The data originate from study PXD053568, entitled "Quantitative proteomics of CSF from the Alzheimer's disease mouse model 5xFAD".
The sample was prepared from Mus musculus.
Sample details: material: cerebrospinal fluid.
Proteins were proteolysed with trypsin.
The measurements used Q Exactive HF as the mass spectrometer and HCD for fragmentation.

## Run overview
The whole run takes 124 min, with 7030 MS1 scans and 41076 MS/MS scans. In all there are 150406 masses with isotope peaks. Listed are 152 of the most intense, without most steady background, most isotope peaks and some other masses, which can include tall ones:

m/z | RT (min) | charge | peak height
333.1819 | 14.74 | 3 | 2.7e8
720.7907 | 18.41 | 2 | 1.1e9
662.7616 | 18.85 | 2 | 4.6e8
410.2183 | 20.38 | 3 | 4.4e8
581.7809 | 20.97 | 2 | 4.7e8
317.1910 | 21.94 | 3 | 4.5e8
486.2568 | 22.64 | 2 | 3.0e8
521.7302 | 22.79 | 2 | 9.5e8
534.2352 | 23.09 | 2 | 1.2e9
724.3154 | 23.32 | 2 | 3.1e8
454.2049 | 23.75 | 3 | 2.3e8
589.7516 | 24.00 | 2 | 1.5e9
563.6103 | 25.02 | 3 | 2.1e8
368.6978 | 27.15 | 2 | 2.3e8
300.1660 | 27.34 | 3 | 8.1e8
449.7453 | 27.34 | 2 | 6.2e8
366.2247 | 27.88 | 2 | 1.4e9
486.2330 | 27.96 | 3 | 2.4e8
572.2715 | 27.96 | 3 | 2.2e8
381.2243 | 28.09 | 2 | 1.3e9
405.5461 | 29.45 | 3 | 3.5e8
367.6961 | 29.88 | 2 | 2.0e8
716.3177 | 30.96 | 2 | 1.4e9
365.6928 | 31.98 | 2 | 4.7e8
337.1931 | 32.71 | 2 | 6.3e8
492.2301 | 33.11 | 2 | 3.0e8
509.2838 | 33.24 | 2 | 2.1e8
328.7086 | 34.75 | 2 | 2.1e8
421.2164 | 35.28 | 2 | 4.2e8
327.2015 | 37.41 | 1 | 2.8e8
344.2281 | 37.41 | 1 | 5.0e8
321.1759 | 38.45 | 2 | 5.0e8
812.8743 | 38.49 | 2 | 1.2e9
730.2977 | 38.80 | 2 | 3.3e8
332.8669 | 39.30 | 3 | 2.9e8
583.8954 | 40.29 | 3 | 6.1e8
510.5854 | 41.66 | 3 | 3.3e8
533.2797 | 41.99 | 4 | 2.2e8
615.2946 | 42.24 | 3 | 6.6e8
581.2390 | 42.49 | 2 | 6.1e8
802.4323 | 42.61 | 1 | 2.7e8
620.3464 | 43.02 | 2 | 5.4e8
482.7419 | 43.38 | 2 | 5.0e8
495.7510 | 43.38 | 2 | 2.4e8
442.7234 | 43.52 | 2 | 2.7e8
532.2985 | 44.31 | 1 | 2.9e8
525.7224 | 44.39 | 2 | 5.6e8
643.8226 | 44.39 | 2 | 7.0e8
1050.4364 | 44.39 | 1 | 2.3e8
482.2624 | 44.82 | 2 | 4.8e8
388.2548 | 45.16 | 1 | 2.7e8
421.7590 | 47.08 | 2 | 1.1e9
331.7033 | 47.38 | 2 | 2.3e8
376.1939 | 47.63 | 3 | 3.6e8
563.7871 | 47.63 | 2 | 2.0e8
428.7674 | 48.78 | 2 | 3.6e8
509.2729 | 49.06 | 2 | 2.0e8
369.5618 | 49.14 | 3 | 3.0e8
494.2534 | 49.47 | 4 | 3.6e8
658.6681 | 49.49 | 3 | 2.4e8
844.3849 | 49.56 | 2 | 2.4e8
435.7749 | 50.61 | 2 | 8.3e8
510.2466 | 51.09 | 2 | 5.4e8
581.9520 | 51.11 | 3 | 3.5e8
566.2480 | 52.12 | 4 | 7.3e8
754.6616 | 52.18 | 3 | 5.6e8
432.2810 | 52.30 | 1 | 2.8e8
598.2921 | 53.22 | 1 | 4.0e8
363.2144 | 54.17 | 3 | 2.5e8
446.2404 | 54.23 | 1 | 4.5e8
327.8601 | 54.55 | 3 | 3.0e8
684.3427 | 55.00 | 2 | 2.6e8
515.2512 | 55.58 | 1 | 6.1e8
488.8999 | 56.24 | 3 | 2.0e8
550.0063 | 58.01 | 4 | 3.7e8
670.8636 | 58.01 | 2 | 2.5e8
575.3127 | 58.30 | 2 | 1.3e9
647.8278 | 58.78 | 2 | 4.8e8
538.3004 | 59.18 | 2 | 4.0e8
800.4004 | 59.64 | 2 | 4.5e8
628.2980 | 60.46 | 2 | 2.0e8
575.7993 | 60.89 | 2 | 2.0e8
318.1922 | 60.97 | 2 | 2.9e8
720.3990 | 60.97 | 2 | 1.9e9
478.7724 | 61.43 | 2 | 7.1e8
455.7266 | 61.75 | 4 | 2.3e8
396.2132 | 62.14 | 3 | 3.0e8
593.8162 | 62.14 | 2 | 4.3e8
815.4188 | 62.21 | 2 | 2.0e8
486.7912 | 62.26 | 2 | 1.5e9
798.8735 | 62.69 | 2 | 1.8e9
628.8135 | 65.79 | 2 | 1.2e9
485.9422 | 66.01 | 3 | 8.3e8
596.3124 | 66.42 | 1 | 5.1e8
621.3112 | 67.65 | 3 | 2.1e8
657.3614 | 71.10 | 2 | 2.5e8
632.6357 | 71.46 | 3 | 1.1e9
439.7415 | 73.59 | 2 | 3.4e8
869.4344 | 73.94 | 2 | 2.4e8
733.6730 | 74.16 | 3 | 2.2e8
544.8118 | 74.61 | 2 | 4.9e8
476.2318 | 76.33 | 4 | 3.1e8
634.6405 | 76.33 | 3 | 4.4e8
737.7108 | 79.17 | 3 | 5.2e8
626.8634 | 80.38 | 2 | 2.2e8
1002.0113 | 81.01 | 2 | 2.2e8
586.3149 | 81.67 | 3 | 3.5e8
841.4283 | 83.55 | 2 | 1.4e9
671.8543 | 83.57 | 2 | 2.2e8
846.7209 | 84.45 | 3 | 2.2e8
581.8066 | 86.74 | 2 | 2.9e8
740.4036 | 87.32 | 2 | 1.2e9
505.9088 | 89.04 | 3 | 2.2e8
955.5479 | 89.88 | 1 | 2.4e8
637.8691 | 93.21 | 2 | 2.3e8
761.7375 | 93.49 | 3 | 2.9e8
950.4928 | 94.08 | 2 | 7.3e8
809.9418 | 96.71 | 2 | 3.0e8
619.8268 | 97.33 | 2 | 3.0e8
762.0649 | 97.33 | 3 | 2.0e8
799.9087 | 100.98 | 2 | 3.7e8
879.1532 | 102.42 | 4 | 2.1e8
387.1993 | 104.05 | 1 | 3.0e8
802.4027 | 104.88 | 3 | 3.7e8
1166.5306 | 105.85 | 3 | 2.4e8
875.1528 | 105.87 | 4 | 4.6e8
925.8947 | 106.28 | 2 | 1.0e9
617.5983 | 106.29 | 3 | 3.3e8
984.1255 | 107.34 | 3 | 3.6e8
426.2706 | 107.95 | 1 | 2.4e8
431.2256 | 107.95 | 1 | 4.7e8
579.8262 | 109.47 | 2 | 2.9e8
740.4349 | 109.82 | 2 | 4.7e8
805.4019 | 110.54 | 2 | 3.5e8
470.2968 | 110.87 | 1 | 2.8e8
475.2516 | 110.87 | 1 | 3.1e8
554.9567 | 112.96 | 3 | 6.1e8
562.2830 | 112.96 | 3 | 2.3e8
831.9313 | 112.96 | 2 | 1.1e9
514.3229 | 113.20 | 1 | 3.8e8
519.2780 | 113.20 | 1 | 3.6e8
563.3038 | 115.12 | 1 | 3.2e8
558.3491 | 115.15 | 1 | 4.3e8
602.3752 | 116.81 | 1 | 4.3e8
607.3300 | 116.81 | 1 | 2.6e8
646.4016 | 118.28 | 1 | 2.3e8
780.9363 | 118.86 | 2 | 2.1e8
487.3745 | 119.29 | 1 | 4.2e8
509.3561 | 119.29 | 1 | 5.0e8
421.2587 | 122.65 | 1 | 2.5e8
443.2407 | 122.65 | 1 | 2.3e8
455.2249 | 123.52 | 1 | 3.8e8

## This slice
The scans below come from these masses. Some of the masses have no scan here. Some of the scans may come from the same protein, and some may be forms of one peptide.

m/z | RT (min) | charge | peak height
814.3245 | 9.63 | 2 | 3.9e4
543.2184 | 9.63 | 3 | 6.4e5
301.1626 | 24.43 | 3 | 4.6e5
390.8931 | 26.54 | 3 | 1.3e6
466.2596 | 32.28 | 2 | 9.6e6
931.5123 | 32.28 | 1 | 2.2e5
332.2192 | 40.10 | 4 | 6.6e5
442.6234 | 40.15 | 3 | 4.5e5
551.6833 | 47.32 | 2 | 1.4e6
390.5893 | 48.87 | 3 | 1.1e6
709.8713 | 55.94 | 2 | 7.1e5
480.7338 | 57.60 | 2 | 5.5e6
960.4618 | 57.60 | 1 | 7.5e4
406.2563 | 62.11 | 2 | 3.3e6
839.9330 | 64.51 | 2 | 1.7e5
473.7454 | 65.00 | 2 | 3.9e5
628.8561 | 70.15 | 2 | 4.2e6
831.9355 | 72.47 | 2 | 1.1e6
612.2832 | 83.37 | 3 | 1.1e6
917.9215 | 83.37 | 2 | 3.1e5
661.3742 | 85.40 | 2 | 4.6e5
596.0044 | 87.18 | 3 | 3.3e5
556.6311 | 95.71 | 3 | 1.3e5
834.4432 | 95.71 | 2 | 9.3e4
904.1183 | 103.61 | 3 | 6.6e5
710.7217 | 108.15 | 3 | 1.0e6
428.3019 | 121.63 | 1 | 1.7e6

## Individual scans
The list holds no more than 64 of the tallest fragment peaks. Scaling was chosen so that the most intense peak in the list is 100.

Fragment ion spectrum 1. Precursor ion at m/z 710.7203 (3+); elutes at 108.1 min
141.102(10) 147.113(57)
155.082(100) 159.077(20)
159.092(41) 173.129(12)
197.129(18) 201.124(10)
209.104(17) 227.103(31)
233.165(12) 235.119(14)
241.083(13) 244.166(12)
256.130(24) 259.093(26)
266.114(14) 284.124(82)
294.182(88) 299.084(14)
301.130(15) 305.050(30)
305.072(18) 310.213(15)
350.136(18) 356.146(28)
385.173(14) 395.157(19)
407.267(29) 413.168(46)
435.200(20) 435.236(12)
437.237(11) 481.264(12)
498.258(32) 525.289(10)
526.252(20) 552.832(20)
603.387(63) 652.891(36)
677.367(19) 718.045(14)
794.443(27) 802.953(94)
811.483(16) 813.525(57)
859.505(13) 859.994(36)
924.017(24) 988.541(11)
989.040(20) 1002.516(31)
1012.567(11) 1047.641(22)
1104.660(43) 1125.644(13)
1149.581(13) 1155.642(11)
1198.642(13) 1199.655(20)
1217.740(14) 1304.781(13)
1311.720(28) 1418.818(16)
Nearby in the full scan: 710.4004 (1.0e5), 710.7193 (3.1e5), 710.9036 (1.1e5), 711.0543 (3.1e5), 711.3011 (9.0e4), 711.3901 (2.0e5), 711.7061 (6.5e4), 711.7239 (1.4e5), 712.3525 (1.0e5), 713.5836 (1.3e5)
Candidates, best first:
* GPEELWNSLGPHPIPVIFK [confident, 99%]
Annotation: 155.082 [b2] | 802.953 [y14^2+] | 294.182 [y2] | 284.124 [b3] | 603.387 [y5] | 147.113 [y1] | 813.525 [y7] | 413.168 [b4] | 1104.660 [y10] | 159.092 [imm. W] | 652.891 [y12^2+] | 498.258 [a5] | 227.103 [internal-PE] | 407.267 [y3] | 356.146 [internal-PEE] | 794.443 [y14-NH3^2+] | 259.093 [internal-EE] | 924.017 [y16^2+] | 256.130 [a3] | 1047.641 [y9] | 989.040 [y17^2+ iso1] | 526.252 [b5] | 552.832 [y10^2+] | 395.157 [b4-H2O] | 197.129 [internal-PV] | 1418.818 [y13] | 301.130 [internal-WN] | 310.213 [internal-IPV] | 235.119 [internal-PH] | 385.173 [a4] | 1217.740 [y11] | 266.114 [b3-H2O] | 1304.781 [y12] | 241.083 [internal-EE-H2O] | 173.129 [internal-SL-CO] | 988.541 [y17^2+] | 201.124 [internal-SL]

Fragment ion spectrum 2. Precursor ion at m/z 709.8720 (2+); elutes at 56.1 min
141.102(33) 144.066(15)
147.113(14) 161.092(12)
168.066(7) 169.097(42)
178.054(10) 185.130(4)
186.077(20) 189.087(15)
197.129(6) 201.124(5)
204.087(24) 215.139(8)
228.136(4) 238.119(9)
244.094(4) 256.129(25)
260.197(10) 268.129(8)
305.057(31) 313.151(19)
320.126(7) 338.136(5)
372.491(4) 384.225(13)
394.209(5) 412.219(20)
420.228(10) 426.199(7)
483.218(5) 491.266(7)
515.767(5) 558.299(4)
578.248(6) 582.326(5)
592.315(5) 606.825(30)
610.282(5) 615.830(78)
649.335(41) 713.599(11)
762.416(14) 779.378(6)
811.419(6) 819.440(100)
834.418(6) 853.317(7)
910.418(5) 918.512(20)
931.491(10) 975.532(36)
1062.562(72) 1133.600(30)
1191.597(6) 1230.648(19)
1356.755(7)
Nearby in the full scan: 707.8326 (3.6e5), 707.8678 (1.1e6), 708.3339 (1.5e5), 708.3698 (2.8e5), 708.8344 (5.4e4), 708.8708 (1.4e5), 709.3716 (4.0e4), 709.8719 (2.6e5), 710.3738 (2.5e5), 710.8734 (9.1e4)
Candidates, best first:
* TSPASGVGLGTAC(+57.02)IK [confident, 99%]
Annotation: 819.440 [y8] | 615.830 [y13^2+] | 1062.562 [y11] | 169.097 [internal-PA] | 649.335 [y6] | 975.532 [y10] | 141.102 [internal-PA-CO] | 1133.600 [y12] | 606.825 [y13-H2O^2+] | 256.129 [internal-SPA] | 918.512 [y9] | 412.219 [internal-PASGV] | 1230.648 [y13] | 313.151 [internal-PASG] | 189.087 [b2] | 762.416 [y7] | 147.113 [y1] | 161.092 [a2] | 260.197 [y2] | 420.228 [y3] | 238.119 [internal-SPA-H2O] | 268.129 [b3-H2O] | 426.199 [b5-H2O] | 491.266 [y4] | 592.315 [y5] | 483.218 [b6-H2O] | 228.136 [internal-GLG] | 558.299 [y12-H2O^2+]

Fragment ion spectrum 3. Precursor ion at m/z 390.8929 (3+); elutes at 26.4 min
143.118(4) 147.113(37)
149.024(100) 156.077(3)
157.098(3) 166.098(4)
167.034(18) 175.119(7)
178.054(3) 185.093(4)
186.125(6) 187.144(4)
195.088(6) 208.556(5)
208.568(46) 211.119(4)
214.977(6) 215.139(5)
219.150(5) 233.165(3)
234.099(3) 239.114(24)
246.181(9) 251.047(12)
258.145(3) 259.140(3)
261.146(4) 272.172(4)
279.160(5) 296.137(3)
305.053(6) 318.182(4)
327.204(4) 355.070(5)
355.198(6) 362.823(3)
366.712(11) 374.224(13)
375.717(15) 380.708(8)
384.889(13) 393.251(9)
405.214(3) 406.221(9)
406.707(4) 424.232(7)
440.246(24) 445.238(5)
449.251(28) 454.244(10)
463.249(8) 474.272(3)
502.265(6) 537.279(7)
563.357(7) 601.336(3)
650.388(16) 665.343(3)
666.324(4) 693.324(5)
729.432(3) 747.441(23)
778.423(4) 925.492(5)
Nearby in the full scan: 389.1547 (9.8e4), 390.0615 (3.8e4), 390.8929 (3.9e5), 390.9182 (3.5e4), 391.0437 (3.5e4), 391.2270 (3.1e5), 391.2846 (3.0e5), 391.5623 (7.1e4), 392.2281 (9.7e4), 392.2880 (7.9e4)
Candidates, best first:
* HTGKPSGIFVK [confident, 99%]
Annotation: 147.113 [y1] | 239.114 [b2] | 747.441 [y7] | 650.388 [y6] | 384.889 [precursor-H2O^3+] | 374.224 [y7^2+] | 454.244 [b9-H2O^2+] | 393.251 [y3] | 246.181 [y2] | 406.221 [b4-H2O] | 463.249 [b9^2+] | 380.708 [b8-H2O^2+] | 563.357 [y5] | 424.232 [b4] | 502.265 [internal-PSGIF] | 355.198 [internal-PSGI] | 925.492 [b9] | 778.423 [b8] | 261.146 [b5^2+] | 318.182 [internal-GIF] | 211.119 [a2] | 601.336 [internal-PSGIFV] | 729.432 [y7-H2O] | 258.145 [internal-SGI] | 296.137 [b3] | 665.343 [b7] | 405.214 [internal-SGIF]

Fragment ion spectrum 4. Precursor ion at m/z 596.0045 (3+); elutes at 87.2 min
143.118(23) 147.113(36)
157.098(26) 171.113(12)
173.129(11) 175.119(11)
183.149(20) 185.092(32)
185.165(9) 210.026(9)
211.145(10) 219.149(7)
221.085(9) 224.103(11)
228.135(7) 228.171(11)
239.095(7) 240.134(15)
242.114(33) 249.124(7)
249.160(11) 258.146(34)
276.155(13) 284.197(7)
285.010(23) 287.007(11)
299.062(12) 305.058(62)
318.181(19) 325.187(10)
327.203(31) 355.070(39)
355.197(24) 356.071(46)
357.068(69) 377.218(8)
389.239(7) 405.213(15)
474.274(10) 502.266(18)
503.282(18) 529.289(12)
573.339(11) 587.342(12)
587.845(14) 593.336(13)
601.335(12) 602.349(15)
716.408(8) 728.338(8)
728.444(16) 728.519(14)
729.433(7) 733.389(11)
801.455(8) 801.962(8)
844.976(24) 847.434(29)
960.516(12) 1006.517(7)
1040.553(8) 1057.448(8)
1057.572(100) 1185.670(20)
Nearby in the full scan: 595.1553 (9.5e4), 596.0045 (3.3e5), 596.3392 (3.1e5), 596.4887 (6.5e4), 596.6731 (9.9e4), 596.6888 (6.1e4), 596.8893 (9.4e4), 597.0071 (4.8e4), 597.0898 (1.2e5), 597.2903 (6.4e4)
Candidates, best first:
* PSGIFVKPINMVNLEK [confident, 99%]
Annotation: 1057.572 [y9] | 147.113 [y1] | 258.146 [y2-H2O] | 242.114 [b3] | 185.092 [b2] | 327.203 [a4] | 847.434 [y7] | 157.098 [a2] | 355.197 [b4] | 844.976 [y15^2+] | 143.118 [internal-GI-CO] | 183.149 [internal-PI-CO] | 1185.670 [y10] | 318.181 [internal-GIF] | 503.282 [y4] | 502.266 [b5] | 602.349 [y5] | 405.213 [internal-SGIF] | 276.155 [y2] | 593.336 [y10^2+] | 171.113 [internal-GI] | 529.289 [y9^2+] | 601.335 [b6] | 960.516 [y8] | 224.103 [b3-H2O] | 573.339 [a6] | 733.389 [y6] | 228.171 [internal-VK] | 211.145 [internal-PI] | 325.187 [internal-PIN] | 474.274 [a5] | 801.962 [y14^2+ iso1] | 1040.553 [y9-NH3] | 716.408 [y12^2+] | 801.455 [y14^2+] | 389.239 [y3] | 729.433 [b7] | 228.135 [internal-IN]

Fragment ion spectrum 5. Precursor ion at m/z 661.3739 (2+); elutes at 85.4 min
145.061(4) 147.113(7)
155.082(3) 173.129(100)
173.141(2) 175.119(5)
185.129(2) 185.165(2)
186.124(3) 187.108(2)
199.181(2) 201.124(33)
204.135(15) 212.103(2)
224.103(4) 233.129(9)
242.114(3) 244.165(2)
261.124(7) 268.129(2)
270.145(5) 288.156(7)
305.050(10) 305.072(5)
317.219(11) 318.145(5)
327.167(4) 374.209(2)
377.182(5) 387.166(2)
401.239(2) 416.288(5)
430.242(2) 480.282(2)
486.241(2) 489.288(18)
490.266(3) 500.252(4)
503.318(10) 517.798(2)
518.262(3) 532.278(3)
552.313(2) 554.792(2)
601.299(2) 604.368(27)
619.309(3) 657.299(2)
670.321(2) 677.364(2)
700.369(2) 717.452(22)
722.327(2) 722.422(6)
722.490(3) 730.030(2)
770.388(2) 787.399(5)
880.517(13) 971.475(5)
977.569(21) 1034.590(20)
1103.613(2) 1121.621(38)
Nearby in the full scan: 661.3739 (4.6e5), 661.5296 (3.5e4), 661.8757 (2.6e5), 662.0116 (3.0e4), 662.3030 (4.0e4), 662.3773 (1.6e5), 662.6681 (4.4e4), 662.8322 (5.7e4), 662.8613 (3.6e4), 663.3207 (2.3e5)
Candidates, best first:
* SLSGPYLTSVLGK [confident, 99%]
Annotation: 173.129 [a2] | 1121.621 [y11] | 201.124 [b2] | 604.368 [y6] | 717.452 [y7] | 977.569 [y9] | 1034.590 [y10] | 489.288 [y9^2+] | 204.135 [y2] | 880.517 [y8] | 317.219 [y3] | 503.318 [y5] | 233.129 [internal-PY-CO] | 288.156 [b3] | 147.113 [y1] | 261.124 [internal-PY] | 270.145 [b3-H2O] | 416.288 [y4] | 318.145 [internal-GPY] | 224.103 [internal-SGP-H2O] | 145.061 [internal-SG] | 327.167 [b4-H2O] | 155.082 [internal-GP] | 186.124 [y2-H2O] | 242.114 [internal-SGP] | 374.209 [internal-PYL] | 700.369 [b7-H2O] | 1103.613 [y11-H2O] | 517.798 [y10^2+] | 480.282 [y9-H2O^2+] | 552.313 [y11-H2O^2+] | 187.108 [y2-NH3] | 401.239 [internal-LTSV]

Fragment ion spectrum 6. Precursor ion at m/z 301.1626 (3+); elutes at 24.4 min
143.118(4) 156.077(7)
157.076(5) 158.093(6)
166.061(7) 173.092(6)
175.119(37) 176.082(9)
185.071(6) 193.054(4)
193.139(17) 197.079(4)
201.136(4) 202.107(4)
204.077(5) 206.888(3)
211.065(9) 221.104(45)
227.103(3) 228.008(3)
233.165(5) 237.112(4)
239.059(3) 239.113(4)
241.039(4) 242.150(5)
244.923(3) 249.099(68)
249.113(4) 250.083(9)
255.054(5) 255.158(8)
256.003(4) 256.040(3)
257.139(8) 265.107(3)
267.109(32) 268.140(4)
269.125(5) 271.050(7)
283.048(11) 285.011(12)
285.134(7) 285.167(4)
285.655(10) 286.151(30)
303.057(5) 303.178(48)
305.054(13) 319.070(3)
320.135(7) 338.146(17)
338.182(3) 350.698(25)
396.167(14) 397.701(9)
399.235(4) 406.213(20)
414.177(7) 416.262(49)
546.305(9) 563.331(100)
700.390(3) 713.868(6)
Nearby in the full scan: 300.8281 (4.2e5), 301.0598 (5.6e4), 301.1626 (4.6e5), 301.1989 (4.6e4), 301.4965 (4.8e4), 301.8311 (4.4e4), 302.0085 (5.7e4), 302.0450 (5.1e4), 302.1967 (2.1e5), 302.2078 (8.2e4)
Candidates, best first:
* AEHFLQR isolated at M+1 [confident, 99%]
Annotation: 563.331 [y4] | 249.099 [internal-EH-H2O] | 416.262 [y3] | 303.178 [y2] | 175.119 [y1] | 267.109 [internal-EH] | 286.151 [y2-NH3] | 350.698 [y5^2+] | 406.213 [y6-H2O^2+] | 338.146 [b3] | 396.167 [internal-EHF-H2O] | 546.305 [y4-NH3] | 257.139 [internal-HF-CO] | 285.134 [internal-HF] | 320.135 [b3-H2O] | 414.177 [internal-EHF] | 158.093 [y1-NH3] | 173.092 [a2] | 242.150 [internal-LQ] | 285.167 [y2-H2O] | 399.235 [y3-NH3] | 239.113 [internal-EH-CO] | 700.390 [y5]

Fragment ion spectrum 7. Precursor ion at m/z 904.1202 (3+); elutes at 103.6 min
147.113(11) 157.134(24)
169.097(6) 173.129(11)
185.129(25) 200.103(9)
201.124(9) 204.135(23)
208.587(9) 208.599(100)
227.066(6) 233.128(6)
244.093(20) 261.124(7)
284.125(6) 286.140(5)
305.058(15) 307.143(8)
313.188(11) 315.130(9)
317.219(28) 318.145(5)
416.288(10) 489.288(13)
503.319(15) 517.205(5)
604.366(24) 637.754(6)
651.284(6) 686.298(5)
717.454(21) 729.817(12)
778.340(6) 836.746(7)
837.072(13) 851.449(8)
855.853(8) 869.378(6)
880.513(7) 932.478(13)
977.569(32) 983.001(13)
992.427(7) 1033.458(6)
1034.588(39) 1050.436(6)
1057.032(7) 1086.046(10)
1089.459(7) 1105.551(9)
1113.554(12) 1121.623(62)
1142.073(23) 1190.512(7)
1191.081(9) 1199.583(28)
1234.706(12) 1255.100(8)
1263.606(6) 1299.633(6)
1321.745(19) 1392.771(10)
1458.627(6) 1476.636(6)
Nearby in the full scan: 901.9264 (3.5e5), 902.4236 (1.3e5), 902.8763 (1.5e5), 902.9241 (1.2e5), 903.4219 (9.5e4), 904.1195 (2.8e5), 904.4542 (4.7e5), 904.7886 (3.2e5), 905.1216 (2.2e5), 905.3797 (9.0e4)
Candidates, best first: not identified

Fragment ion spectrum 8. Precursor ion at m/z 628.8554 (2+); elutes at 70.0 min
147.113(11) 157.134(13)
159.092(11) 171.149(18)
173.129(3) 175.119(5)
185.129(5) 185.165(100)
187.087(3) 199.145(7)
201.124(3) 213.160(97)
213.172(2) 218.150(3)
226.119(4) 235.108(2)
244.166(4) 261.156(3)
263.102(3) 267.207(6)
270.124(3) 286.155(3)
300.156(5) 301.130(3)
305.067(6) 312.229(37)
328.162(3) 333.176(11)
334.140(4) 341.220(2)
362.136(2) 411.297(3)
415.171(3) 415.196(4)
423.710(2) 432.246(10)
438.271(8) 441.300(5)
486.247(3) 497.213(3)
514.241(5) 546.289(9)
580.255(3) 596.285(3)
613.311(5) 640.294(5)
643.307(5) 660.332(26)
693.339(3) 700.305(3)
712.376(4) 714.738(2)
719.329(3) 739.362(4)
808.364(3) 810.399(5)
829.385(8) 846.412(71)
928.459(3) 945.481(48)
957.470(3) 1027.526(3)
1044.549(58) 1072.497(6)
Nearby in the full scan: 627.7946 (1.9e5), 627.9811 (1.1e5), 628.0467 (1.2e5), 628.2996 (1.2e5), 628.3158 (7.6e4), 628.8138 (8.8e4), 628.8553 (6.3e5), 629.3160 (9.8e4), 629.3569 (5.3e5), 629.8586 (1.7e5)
Candidates, best first:
* VIVVWNNVGEK [confident, 99%]
Annotation: 185.165 [a2] | 213.160 [b2] | 846.412 [y7] | 1044.549 [y9] | 945.481 [y8] | 312.229 [b3] | 660.332 [y6] | 171.149 [internal-VV-CO] | 147.113 [y1] | 333.176 [y3] | 159.092 [imm. W] | 432.246 [y4] | 546.289 [y5] | 829.385 [y7-NH3] | 199.145 [internal-VV] | 514.241 [internal-VWNN] | 643.307 [y6-NH3] | 415.196 [y7-NH3^2+] | 1027.526 [y9-NH3] | 301.130 [internal-WN] | 415.171 [internal-WNN] | 328.162 [internal-NNV] | 286.155 [internal-VW] | 928.459 [y8-NH3] | 411.297 [b4] | 423.710 [y7^2+]

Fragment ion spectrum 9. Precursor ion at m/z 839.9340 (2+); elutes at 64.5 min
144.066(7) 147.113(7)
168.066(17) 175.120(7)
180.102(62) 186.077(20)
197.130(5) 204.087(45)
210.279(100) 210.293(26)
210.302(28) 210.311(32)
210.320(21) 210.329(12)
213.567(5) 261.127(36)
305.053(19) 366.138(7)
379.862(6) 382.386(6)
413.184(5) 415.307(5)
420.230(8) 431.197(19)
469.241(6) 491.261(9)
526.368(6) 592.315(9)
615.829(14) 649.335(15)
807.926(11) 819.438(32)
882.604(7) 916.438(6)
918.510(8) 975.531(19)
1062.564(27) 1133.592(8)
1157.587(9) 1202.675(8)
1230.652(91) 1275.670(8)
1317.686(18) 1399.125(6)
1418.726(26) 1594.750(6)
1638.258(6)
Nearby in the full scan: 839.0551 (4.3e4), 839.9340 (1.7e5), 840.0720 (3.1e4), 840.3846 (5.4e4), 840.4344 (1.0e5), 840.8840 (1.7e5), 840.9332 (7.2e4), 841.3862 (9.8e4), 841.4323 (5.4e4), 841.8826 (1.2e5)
Relative to scan 2, the neutral mass is about 260.12 Da heavier. Recurring here: that scan's y6, y8, y9, y10, y11, y12, y13 and y13^2+.
Candidates, best first:
* LM(+15.99)TSPASGVGLGTAC(+57.02)IK [confident, 99%]
Annotation: 1230.652 [y13] | 261.127 [b2] | 819.438 [y8] | 1062.564 [y11] | 1418.726 [y15] | 975.531 [y10] | 431.197 [b4-H2O] | 1317.686 [y14] | 649.335 [y6] | 615.829 [y13^2+] | 807.926 [precursor-CH4SO^2+] | 491.261 [y4] | 592.315 [y5] | 420.230 [y3] | 918.510 [y9] | 1133.592 [y12] | 147.113 [y1] | 469.241 [internal-PASGVG] | 197.130 [b2-CH4SO]

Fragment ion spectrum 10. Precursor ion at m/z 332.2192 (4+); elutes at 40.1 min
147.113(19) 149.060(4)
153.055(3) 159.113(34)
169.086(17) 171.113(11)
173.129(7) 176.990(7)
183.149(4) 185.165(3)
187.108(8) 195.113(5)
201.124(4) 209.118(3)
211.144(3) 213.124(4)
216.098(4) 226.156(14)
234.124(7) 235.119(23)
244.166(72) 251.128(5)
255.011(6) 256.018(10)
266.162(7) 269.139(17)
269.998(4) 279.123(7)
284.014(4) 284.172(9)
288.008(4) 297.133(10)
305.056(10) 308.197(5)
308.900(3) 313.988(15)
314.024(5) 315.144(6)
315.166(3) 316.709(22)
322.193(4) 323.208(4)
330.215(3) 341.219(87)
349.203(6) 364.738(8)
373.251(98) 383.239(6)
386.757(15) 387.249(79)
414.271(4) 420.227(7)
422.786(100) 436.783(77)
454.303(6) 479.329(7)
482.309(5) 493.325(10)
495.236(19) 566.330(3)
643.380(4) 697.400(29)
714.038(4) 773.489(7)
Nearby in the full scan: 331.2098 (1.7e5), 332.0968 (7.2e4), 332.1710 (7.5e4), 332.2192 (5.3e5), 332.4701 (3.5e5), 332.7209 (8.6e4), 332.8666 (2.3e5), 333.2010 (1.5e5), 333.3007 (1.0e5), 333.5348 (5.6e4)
Candidates, best first:
* RHRPLIVLPPK [confident, 99%]
Annotation: 341.219 [y3] | 387.249 [b6^2+] | 436.783 [b7^2+] | 244.166 [y2] | 147.113 [y1] | 226.156 [y2-H2O] | 171.113 [y3^2+] | 493.325 [b8^2+] | 773.489 [b6] | 454.303 [y4] | 308.197 [internal-LPP] | 322.193 [b5-NH3^2+] | 323.208 [y3-H2O] | 643.380 [b5-NH3]

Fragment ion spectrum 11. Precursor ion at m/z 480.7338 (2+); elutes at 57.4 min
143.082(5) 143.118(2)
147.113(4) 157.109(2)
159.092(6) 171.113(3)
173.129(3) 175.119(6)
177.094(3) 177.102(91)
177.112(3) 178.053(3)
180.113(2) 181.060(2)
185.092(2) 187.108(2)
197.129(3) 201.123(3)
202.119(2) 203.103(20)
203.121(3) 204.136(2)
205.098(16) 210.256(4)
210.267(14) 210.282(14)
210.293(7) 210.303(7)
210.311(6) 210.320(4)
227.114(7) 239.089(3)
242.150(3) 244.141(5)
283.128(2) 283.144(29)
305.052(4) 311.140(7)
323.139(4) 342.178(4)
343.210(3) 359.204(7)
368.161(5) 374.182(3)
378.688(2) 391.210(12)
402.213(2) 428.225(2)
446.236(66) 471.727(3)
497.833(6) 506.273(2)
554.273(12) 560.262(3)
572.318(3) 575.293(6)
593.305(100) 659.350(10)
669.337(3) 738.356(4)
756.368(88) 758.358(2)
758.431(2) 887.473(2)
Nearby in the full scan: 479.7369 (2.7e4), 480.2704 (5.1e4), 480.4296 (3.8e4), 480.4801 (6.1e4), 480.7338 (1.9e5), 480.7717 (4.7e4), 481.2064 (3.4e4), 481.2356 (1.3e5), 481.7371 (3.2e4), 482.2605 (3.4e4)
Candidates, best first:
* GFYFSRPS [confident, 99%]
Annotation: 593.305 [y5] | 177.102 [a2] | 756.368 [y6] | 446.236 [y4] | 283.144 [internal-FY-CO] | 203.103 [y2] | 205.098 [b2] | 554.273 [internal-YFSR] | 391.210 [internal-FSR] | 359.204 [y3] | 311.140 [internal-FY] | 575.293 [y5-H2O] | 244.141 [internal-SR] | 368.161 [b3] | 738.356 [y6-H2O] | 342.178 [y3-NH3] | 471.727 [precursor-H2O^2+] | 185.092 [y2-H2O] | 378.688 [y6^2+] | 428.225 [y4-H2O] | 758.358 [b6]

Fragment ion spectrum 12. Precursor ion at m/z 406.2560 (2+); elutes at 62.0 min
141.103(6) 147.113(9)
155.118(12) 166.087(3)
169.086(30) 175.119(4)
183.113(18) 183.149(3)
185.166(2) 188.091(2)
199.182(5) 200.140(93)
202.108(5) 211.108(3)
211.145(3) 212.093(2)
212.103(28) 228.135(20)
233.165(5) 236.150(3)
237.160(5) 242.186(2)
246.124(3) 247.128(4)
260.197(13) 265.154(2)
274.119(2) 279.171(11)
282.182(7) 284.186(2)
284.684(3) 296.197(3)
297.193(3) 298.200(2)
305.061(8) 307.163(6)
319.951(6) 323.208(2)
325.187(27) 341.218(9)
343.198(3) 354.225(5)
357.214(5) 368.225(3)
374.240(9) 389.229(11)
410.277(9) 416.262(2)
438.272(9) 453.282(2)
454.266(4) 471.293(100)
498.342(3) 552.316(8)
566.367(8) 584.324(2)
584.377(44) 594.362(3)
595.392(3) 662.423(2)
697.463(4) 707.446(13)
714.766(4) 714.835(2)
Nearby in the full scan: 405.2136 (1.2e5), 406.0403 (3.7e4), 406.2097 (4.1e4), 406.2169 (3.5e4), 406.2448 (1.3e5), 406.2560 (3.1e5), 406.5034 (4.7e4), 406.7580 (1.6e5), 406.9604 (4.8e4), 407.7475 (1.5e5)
Candidates, best first:
* NLLPNIK [confident, 99%]
Annotation: 471.293 [y4] | 200.140 [a2] | 584.377 [y5] | 212.103 [internal-PN] | 325.187 [internal-LPN] | 228.135 [b2] | 260.197 [y2] | 374.240 [y3] | 147.113 [y1] | 410.277 [a4] | 438.272 [b4] | 341.218 [b3] | 552.316 [b5] | 357.214 [y3-NH3] | 454.266 [y4-NH3] | 697.463 [y6] | 211.108 [b2-NH3] | 211.145 [internal-LP] | 183.149 [internal-LP-CO] | 236.150 [y4^2+] | 453.282 [y4-H2O] | 242.186 [y2-H2O] | 323.208 [b3-H2O]

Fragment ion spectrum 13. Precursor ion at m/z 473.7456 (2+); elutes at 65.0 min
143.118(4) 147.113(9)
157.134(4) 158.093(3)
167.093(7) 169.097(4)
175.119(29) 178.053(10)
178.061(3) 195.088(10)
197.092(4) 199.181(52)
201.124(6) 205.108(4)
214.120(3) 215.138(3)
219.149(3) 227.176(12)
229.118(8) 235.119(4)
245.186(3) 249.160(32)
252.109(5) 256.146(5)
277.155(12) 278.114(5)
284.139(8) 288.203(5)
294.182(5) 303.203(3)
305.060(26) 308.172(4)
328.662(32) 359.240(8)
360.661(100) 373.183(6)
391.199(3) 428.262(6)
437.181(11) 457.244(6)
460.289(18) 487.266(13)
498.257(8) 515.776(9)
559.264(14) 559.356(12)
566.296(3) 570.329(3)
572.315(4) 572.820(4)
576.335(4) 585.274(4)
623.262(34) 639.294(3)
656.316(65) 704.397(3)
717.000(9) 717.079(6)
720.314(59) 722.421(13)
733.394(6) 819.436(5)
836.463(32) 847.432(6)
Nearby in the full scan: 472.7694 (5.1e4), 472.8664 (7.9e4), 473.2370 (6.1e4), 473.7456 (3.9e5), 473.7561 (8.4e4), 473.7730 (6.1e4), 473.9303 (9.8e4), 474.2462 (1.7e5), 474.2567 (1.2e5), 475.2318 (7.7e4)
Candidates, best first:
* LLPWM(+15.99)DR [probable, 90%]
Annotation: 360.661 [y5^2+] | 656.316 [y5-CH4SO] | 720.314 [y5] | 199.181 [a2] | 623.262 [y4] | 328.662 [y5-CH4SO^2+] | 175.119 [y1] | 559.264 [y4-CH4SO] | 227.176 [b2] | 437.181 [y3] | 373.183 [y3-CH4SO] | 158.093 [y1-NH3]
Apparently also in the isolation window: LYLGHNYVTAIR (3+, m/z 473.93): 277.155 [b2] | 288.203 [y2] | 359.240 [y3] | 460.289 [y4] | 559.356 [y5] | 722.421 [y6] | 836.463 [y7]

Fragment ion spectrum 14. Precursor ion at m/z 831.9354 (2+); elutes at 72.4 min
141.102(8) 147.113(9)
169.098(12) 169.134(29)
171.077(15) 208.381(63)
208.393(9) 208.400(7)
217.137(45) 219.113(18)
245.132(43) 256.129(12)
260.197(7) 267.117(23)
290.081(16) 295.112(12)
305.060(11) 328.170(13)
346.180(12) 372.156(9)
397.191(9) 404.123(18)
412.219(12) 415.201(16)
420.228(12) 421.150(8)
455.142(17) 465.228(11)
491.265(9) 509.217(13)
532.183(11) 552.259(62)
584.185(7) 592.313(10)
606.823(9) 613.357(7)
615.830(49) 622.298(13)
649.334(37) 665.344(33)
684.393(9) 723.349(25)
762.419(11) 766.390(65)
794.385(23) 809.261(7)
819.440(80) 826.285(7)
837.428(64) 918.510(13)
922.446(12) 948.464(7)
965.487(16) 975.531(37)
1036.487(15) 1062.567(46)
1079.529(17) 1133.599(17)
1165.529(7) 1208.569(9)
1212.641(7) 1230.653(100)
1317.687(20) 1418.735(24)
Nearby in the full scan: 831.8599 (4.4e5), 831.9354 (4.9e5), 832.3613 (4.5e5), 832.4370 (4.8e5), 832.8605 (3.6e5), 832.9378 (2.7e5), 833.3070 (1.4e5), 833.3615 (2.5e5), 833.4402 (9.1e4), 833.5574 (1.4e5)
Compared with scan 9, this peptide measures about 16.00 Da lighter. The peaks in common include scan 9's y9, y10, y11, y12, y13, y13^2+, y14 and y15. Moved by the same mass: that scan's b2 to 245.132.
Candidates, best first:
* LMTSPASGVGLGTAC(+57.02)IK [confident, 99%]
Annotation: 1230.653 [y13] | 819.440 [y8] | 766.390 [y16-H2O^2+] | 615.830 [y13^2+] | 1062.567 [y11] | 217.137 [a2] | 245.132 [b2] | 649.334 [y6] | 975.531 [y10] | 1418.735 [y15] | 1317.687 [y14] | 1133.599 [y12] | 415.201 [b4-H2O] | 918.510 [y9] | 328.170 [b3-H2O] | 412.219 [internal-PASGV] | 256.129 [internal-SPA] | 420.228 [y3] | 346.180 [b3] | 169.098 [internal-PA] | 762.419 [y7] | 592.313 [y5] | 606.823 [y13-H2O^2+] | 491.265 [y4] | 147.113 [y1] | 141.102 [internal-PA-CO] | 260.197 [y2] | 1212.641 [y13-H2O]

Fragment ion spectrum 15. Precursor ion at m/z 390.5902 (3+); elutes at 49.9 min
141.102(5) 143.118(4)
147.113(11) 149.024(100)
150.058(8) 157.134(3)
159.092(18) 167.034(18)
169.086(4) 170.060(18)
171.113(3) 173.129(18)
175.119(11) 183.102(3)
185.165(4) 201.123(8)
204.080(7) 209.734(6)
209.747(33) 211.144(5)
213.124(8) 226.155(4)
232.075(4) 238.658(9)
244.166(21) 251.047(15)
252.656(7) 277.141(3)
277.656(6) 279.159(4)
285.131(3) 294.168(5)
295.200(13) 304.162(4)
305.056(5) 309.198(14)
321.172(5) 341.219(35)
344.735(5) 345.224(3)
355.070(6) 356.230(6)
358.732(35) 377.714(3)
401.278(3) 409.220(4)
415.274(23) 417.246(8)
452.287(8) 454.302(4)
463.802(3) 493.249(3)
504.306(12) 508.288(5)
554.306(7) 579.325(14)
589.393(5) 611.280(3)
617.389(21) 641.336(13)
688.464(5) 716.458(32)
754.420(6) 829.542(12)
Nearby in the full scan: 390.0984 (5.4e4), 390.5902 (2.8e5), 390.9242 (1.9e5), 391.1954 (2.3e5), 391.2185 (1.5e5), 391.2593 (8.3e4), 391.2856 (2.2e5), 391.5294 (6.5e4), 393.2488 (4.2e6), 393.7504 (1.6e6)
Against scan 10, this peptide measures about 156.10 Da lighter. Shared peaks include that scan's y1, y2, y3, y3^2+ and y4. Moved by the same mass, divided by the ion's charge: that scan's b6 to 617.389 (b5 here), b6^2+ to 309.198 (b5^2+ here), b7^2+ to 358.732 (b6^2+ here), b8^2+ to 415.274 (b7^2+ here).
Candidates, best first:
* HRPLIVLPPK [confident, 99%]
Annotation: 358.732 [b6^2+] | 341.219 [y3] | 716.458 [b6] | 415.274 [b7^2+] | 617.389 [b5] | 244.166 [y2] | 309.198 [b5^2+] | 829.542 [b7] | 504.306 [b4] | 147.113 [y1] | 252.656 [b4^2+] | 294.168 [b2] | 688.464 [a6] | 589.393 [a5] | 454.302 [y4] | 226.155 [y2-H2O] | 277.141 [b2-NH3] | 171.113 [y3^2+] | 463.802 [b8^2+]

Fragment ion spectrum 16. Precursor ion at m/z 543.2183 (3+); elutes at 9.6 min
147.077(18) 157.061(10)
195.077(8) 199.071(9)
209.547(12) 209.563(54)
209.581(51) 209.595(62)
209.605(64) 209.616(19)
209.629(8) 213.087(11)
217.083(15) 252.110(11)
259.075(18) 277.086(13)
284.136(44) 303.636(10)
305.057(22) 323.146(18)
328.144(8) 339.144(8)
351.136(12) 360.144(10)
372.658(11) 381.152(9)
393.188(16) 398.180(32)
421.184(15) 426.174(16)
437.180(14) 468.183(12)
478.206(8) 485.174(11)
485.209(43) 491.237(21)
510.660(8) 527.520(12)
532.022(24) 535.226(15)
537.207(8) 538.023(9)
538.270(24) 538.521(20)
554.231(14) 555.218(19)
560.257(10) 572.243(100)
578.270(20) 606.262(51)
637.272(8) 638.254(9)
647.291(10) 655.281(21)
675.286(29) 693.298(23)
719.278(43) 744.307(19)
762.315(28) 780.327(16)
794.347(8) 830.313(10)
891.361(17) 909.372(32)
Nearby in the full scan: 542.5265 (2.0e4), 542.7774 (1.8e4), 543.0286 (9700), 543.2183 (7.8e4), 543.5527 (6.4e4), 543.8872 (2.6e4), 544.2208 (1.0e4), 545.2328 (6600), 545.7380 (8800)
Candidates, best first:
* DPAHGGASSEM(+15.99)SSNHQ [confident, 99%]
Annotation: 572.243 [y5] | 606.262 [b7] | 284.136 [y2] | 719.278 [y6] | 485.209 [y4] | 398.180 [y3] | 909.372 [b10] | 675.286 [b8-H2O] | 762.315 [b9-H2O] | 693.298 [b8] | 491.237 [internal-PAHGGA] | 655.281 [y6-CH4SO] | 578.270 [a7] | 555.218 [y5-NH3] | 259.075 [internal-EM(+15.99)-H2O] | 147.077 [y1] | 323.146 [internal-AHGG] | 891.361 [b10-H2O] | 780.327 [b9] | 426.174 [internal-SSNH] | 393.188 [a4] | 421.184 [b4] | 535.226 [b6] | 217.083 [internal-SE] | 554.231 [y5-H2O] | 277.086 [internal-EM(+15.99)] | 468.183 [y8^2+] | 351.136 [y6-H2O^2+] | 213.087 [b2] | 252.110 [internal-NH] | 830.313 [y7-H2O] | 303.636 [b7^2+] | 360.144 [y6^2+] | 381.152 [y3-NH3] | 199.071 [internal-SE-H2O] | 195.077 [b2-H2O] | 339.144 [internal-SNH] | 328.144 [y6-CH4SO^2+] | 478.206 [b5]

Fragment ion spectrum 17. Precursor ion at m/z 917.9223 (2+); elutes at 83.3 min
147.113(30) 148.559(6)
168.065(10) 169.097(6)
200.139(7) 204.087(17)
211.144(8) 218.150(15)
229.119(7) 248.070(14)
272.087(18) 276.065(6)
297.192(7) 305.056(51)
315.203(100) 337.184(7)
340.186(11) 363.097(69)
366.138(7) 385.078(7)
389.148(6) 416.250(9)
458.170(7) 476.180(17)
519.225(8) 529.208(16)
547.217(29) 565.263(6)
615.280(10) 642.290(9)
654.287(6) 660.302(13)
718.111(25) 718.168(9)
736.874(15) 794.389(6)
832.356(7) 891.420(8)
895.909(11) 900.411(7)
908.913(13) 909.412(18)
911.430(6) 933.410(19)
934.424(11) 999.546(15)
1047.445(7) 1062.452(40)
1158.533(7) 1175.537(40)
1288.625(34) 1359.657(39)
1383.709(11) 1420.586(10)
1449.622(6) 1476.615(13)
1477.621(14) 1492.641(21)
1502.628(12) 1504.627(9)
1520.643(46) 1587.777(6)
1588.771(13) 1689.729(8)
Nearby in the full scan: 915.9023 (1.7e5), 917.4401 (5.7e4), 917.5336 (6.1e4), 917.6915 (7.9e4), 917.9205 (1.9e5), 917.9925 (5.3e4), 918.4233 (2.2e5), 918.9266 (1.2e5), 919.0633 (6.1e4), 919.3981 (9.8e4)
Candidates, best first:
* SC(+57.02)DLALLETYC(+57.02)ATPAK + a sodium ion in place of a proton (+21.982 Da) (site open) [probable, 90%]
Annotation: 315.203 [y3] | 363.097 [b3] | 1520.643 [b13] | 1062.452 [y9] | 1175.537 [y10] | 1359.657 [y12] | 1288.625 [y11] | 147.113 [y1] | 547.217 [b5] | 1492.641 [a13] | 909.412 [precursor-NH3^2+] | 476.180 [b4] | 529.208 [b5-H2O] | 736.874 [y13^2+] | 218.150 [y2] | 248.070 [b2] | 660.302 [b6] | 908.913 [precursor-H2O^2+] | 1502.628 [b13-H2O] | 416.250 [y4] | 642.290 [b6-H2O] | 519.225 [a5] | 458.170 [b4-H2O] | 200.139 [y2-H2O] | 229.119 [internal-DL] | 297.192 [y3-H2O] | 276.065 [internal-C(+57.02)D] | 794.389 [y14^2+] | 1587.777 [y14] | 911.430 [y8] | 169.097 [internal-PA] | 389.148 [internal-C(+57.02)DL]

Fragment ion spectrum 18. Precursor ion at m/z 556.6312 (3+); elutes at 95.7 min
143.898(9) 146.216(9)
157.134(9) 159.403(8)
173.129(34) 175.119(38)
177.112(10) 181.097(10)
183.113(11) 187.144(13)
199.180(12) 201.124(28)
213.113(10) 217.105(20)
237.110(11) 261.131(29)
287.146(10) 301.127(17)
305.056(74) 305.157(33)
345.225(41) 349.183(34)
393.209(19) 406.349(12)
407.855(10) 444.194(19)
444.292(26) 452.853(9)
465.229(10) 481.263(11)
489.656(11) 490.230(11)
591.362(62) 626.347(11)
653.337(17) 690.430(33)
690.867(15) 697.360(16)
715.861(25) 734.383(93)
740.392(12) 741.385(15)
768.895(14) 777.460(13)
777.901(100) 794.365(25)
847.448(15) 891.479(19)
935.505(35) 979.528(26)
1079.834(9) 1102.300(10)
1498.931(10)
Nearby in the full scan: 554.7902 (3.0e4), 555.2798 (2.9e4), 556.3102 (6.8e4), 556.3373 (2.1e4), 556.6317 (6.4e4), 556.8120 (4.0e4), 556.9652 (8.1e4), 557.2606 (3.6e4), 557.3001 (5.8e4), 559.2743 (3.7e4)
Candidates, best first:
* LSSEQLNPSVFVGLR plus a sodium ion in place of a proton (+21.982 Da), site not determined [probable, 90%]
Annotation: 777.901 [y14^2+] | 734.383 [y13^2+] | 591.362 [y5] | 345.225 [y3] | 175.119 [y1] | 173.129 [a2] | 690.430 [y6] | 201.124 [b2] | 444.292 [y4] | 794.365 [b7] | 690.867 [y12^2+] | 768.895 [y14-H2O^2+] | 777.460 [y7] | 183.113 [b2-H2O]

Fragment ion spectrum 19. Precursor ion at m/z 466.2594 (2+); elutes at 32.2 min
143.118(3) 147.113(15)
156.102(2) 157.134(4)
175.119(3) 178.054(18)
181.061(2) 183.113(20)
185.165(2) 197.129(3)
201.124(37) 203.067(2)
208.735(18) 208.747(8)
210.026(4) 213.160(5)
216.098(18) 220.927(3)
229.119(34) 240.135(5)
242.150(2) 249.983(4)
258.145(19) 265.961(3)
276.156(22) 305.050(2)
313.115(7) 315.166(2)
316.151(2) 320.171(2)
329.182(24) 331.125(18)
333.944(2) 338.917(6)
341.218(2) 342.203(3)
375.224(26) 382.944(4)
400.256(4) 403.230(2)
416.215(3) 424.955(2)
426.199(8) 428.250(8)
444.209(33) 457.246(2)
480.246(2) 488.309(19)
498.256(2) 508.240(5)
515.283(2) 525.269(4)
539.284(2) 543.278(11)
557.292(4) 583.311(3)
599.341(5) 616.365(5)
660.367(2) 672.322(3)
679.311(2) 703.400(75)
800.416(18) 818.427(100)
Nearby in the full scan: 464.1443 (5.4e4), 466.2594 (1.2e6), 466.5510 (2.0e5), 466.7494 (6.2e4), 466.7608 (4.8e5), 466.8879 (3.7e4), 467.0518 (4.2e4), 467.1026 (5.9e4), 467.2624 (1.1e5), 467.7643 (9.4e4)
Candidates, best first:
* IDSQLVEK [confident, 99%]
Annotation: 818.427 [y7] | 703.400 [y6] | 201.124 [a2] | 229.119 [b2] | 444.209 [b4] | 375.224 [y3] | 329.182 [internal-SQL] | 276.156 [y2] | 488.309 [y4] | 258.145 [y2-H2O] | 800.416 [y7-H2O] | 216.098 [internal-SQ] | 331.125 [internal-DSQ] | 147.113 [y1] | 428.250 [internal-SQLV] | 426.199 [b4-H2O] | 313.115 [internal-DSQ-H2O] | 599.341 [y5-NH3] | 213.160 [internal-LV] | 616.365 [y5] | 557.292 [b5] | 416.215 [a4] | 342.203 [internal-LVE] | 185.165 [internal-LV-CO] | 203.067 [internal-DS] | 242.150 [internal-QL] | 539.284 [b5-H2O] | 341.218 [internal-QLV] | 316.151 [b3]

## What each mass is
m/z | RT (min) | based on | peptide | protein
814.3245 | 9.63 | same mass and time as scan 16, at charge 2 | DPAHGGASSEM(+15.99)SSNHQ | Igf2
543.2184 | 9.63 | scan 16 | DPAHGGASSEM(+15.99)SSNHQ | Igf2
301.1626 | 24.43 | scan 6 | AEHFLQR isolated at M+1 | Extl2
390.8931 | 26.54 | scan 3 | HTGKPSGIFVK | Extl2
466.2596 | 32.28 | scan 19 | IDSQLVEK | Tcn2
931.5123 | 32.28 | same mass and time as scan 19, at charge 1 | IDSQLVEK | Tcn2
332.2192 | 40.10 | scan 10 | RHRPLIVLPPK | Igf2
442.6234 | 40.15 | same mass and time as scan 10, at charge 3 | RHRPLIVLPPK | Igf2
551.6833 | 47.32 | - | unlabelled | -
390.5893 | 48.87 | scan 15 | HRPLIVLPPK | Igf2
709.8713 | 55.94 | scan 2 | TSPASGVGLGTAC(+57.02)IK | Tcn2
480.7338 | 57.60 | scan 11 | GFYFSRPS | Igf2
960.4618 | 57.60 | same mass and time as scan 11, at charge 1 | GFYFSRPS | Igf2
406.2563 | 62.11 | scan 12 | NLLPNIK | Extl2
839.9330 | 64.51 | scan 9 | LM(+15.99)TSPASGVGLGTAC(+57.02)IK | Tcn2
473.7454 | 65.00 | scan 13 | LLPWM(+15.99)DR | Tcn2
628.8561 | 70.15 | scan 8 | VIVVWNNVGEK | Extl2
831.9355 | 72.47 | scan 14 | LMTSPASGVGLGTAC(+57.02)IK | Tcn2
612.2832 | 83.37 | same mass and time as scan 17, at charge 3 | SC(+57.02)DLALLETYC(+57.02)ATPAK and a sodium ion in place of a proton (+21.982 Da), position not fixed by the fragments | Igf2
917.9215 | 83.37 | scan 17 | SC(+57.02)DLALLETYC(+57.02)ATPAK + a sodium ion in place of a proton (+21.982 Da) (site open) | Igf2
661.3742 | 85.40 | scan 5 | SLSGPYLTSVLGK | Tcn2
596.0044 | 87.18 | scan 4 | PSGIFVKPINMVNLEK | Extl2
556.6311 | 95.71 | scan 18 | LSSEQLNPSVFVGLR with a sodium ion in place of a proton (+21.982 Da); the site is not settled | Tcn2
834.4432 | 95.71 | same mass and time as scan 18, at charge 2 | LSSEQLNPSVFVGLR with a sodium ion in place of a proton (+21.982 Da) (unlocalised) | Tcn2
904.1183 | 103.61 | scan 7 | unlabelled | -
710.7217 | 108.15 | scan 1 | GPEELWNSLGPHPIPVIFK | Extl2
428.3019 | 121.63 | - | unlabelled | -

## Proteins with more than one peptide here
- Scans 1, 3, 4, 6, 8 and 12: 6 peptides of Exostosin-like 2 (Extl2, Q9ES89). These scans cover residues 39-45, 96-125, 256-275 and 287-293 of its 330 residues.
- Scans 2, 5, 9, 13, 14, 18 and 19: 6 peptides of Transcobalamin-2 (Tcn2, O88968). These scans cover residues 26-33, 38-59, 256-272 and 378-390 of its 430 residues.
- Scans 10, 11, 15, 16 and 17: 5 peptides of Insulin-like growth factor 2 (Igf2, P09535). These scans cover residues 49-56, 74-89 and 154-180 of its 180 residues.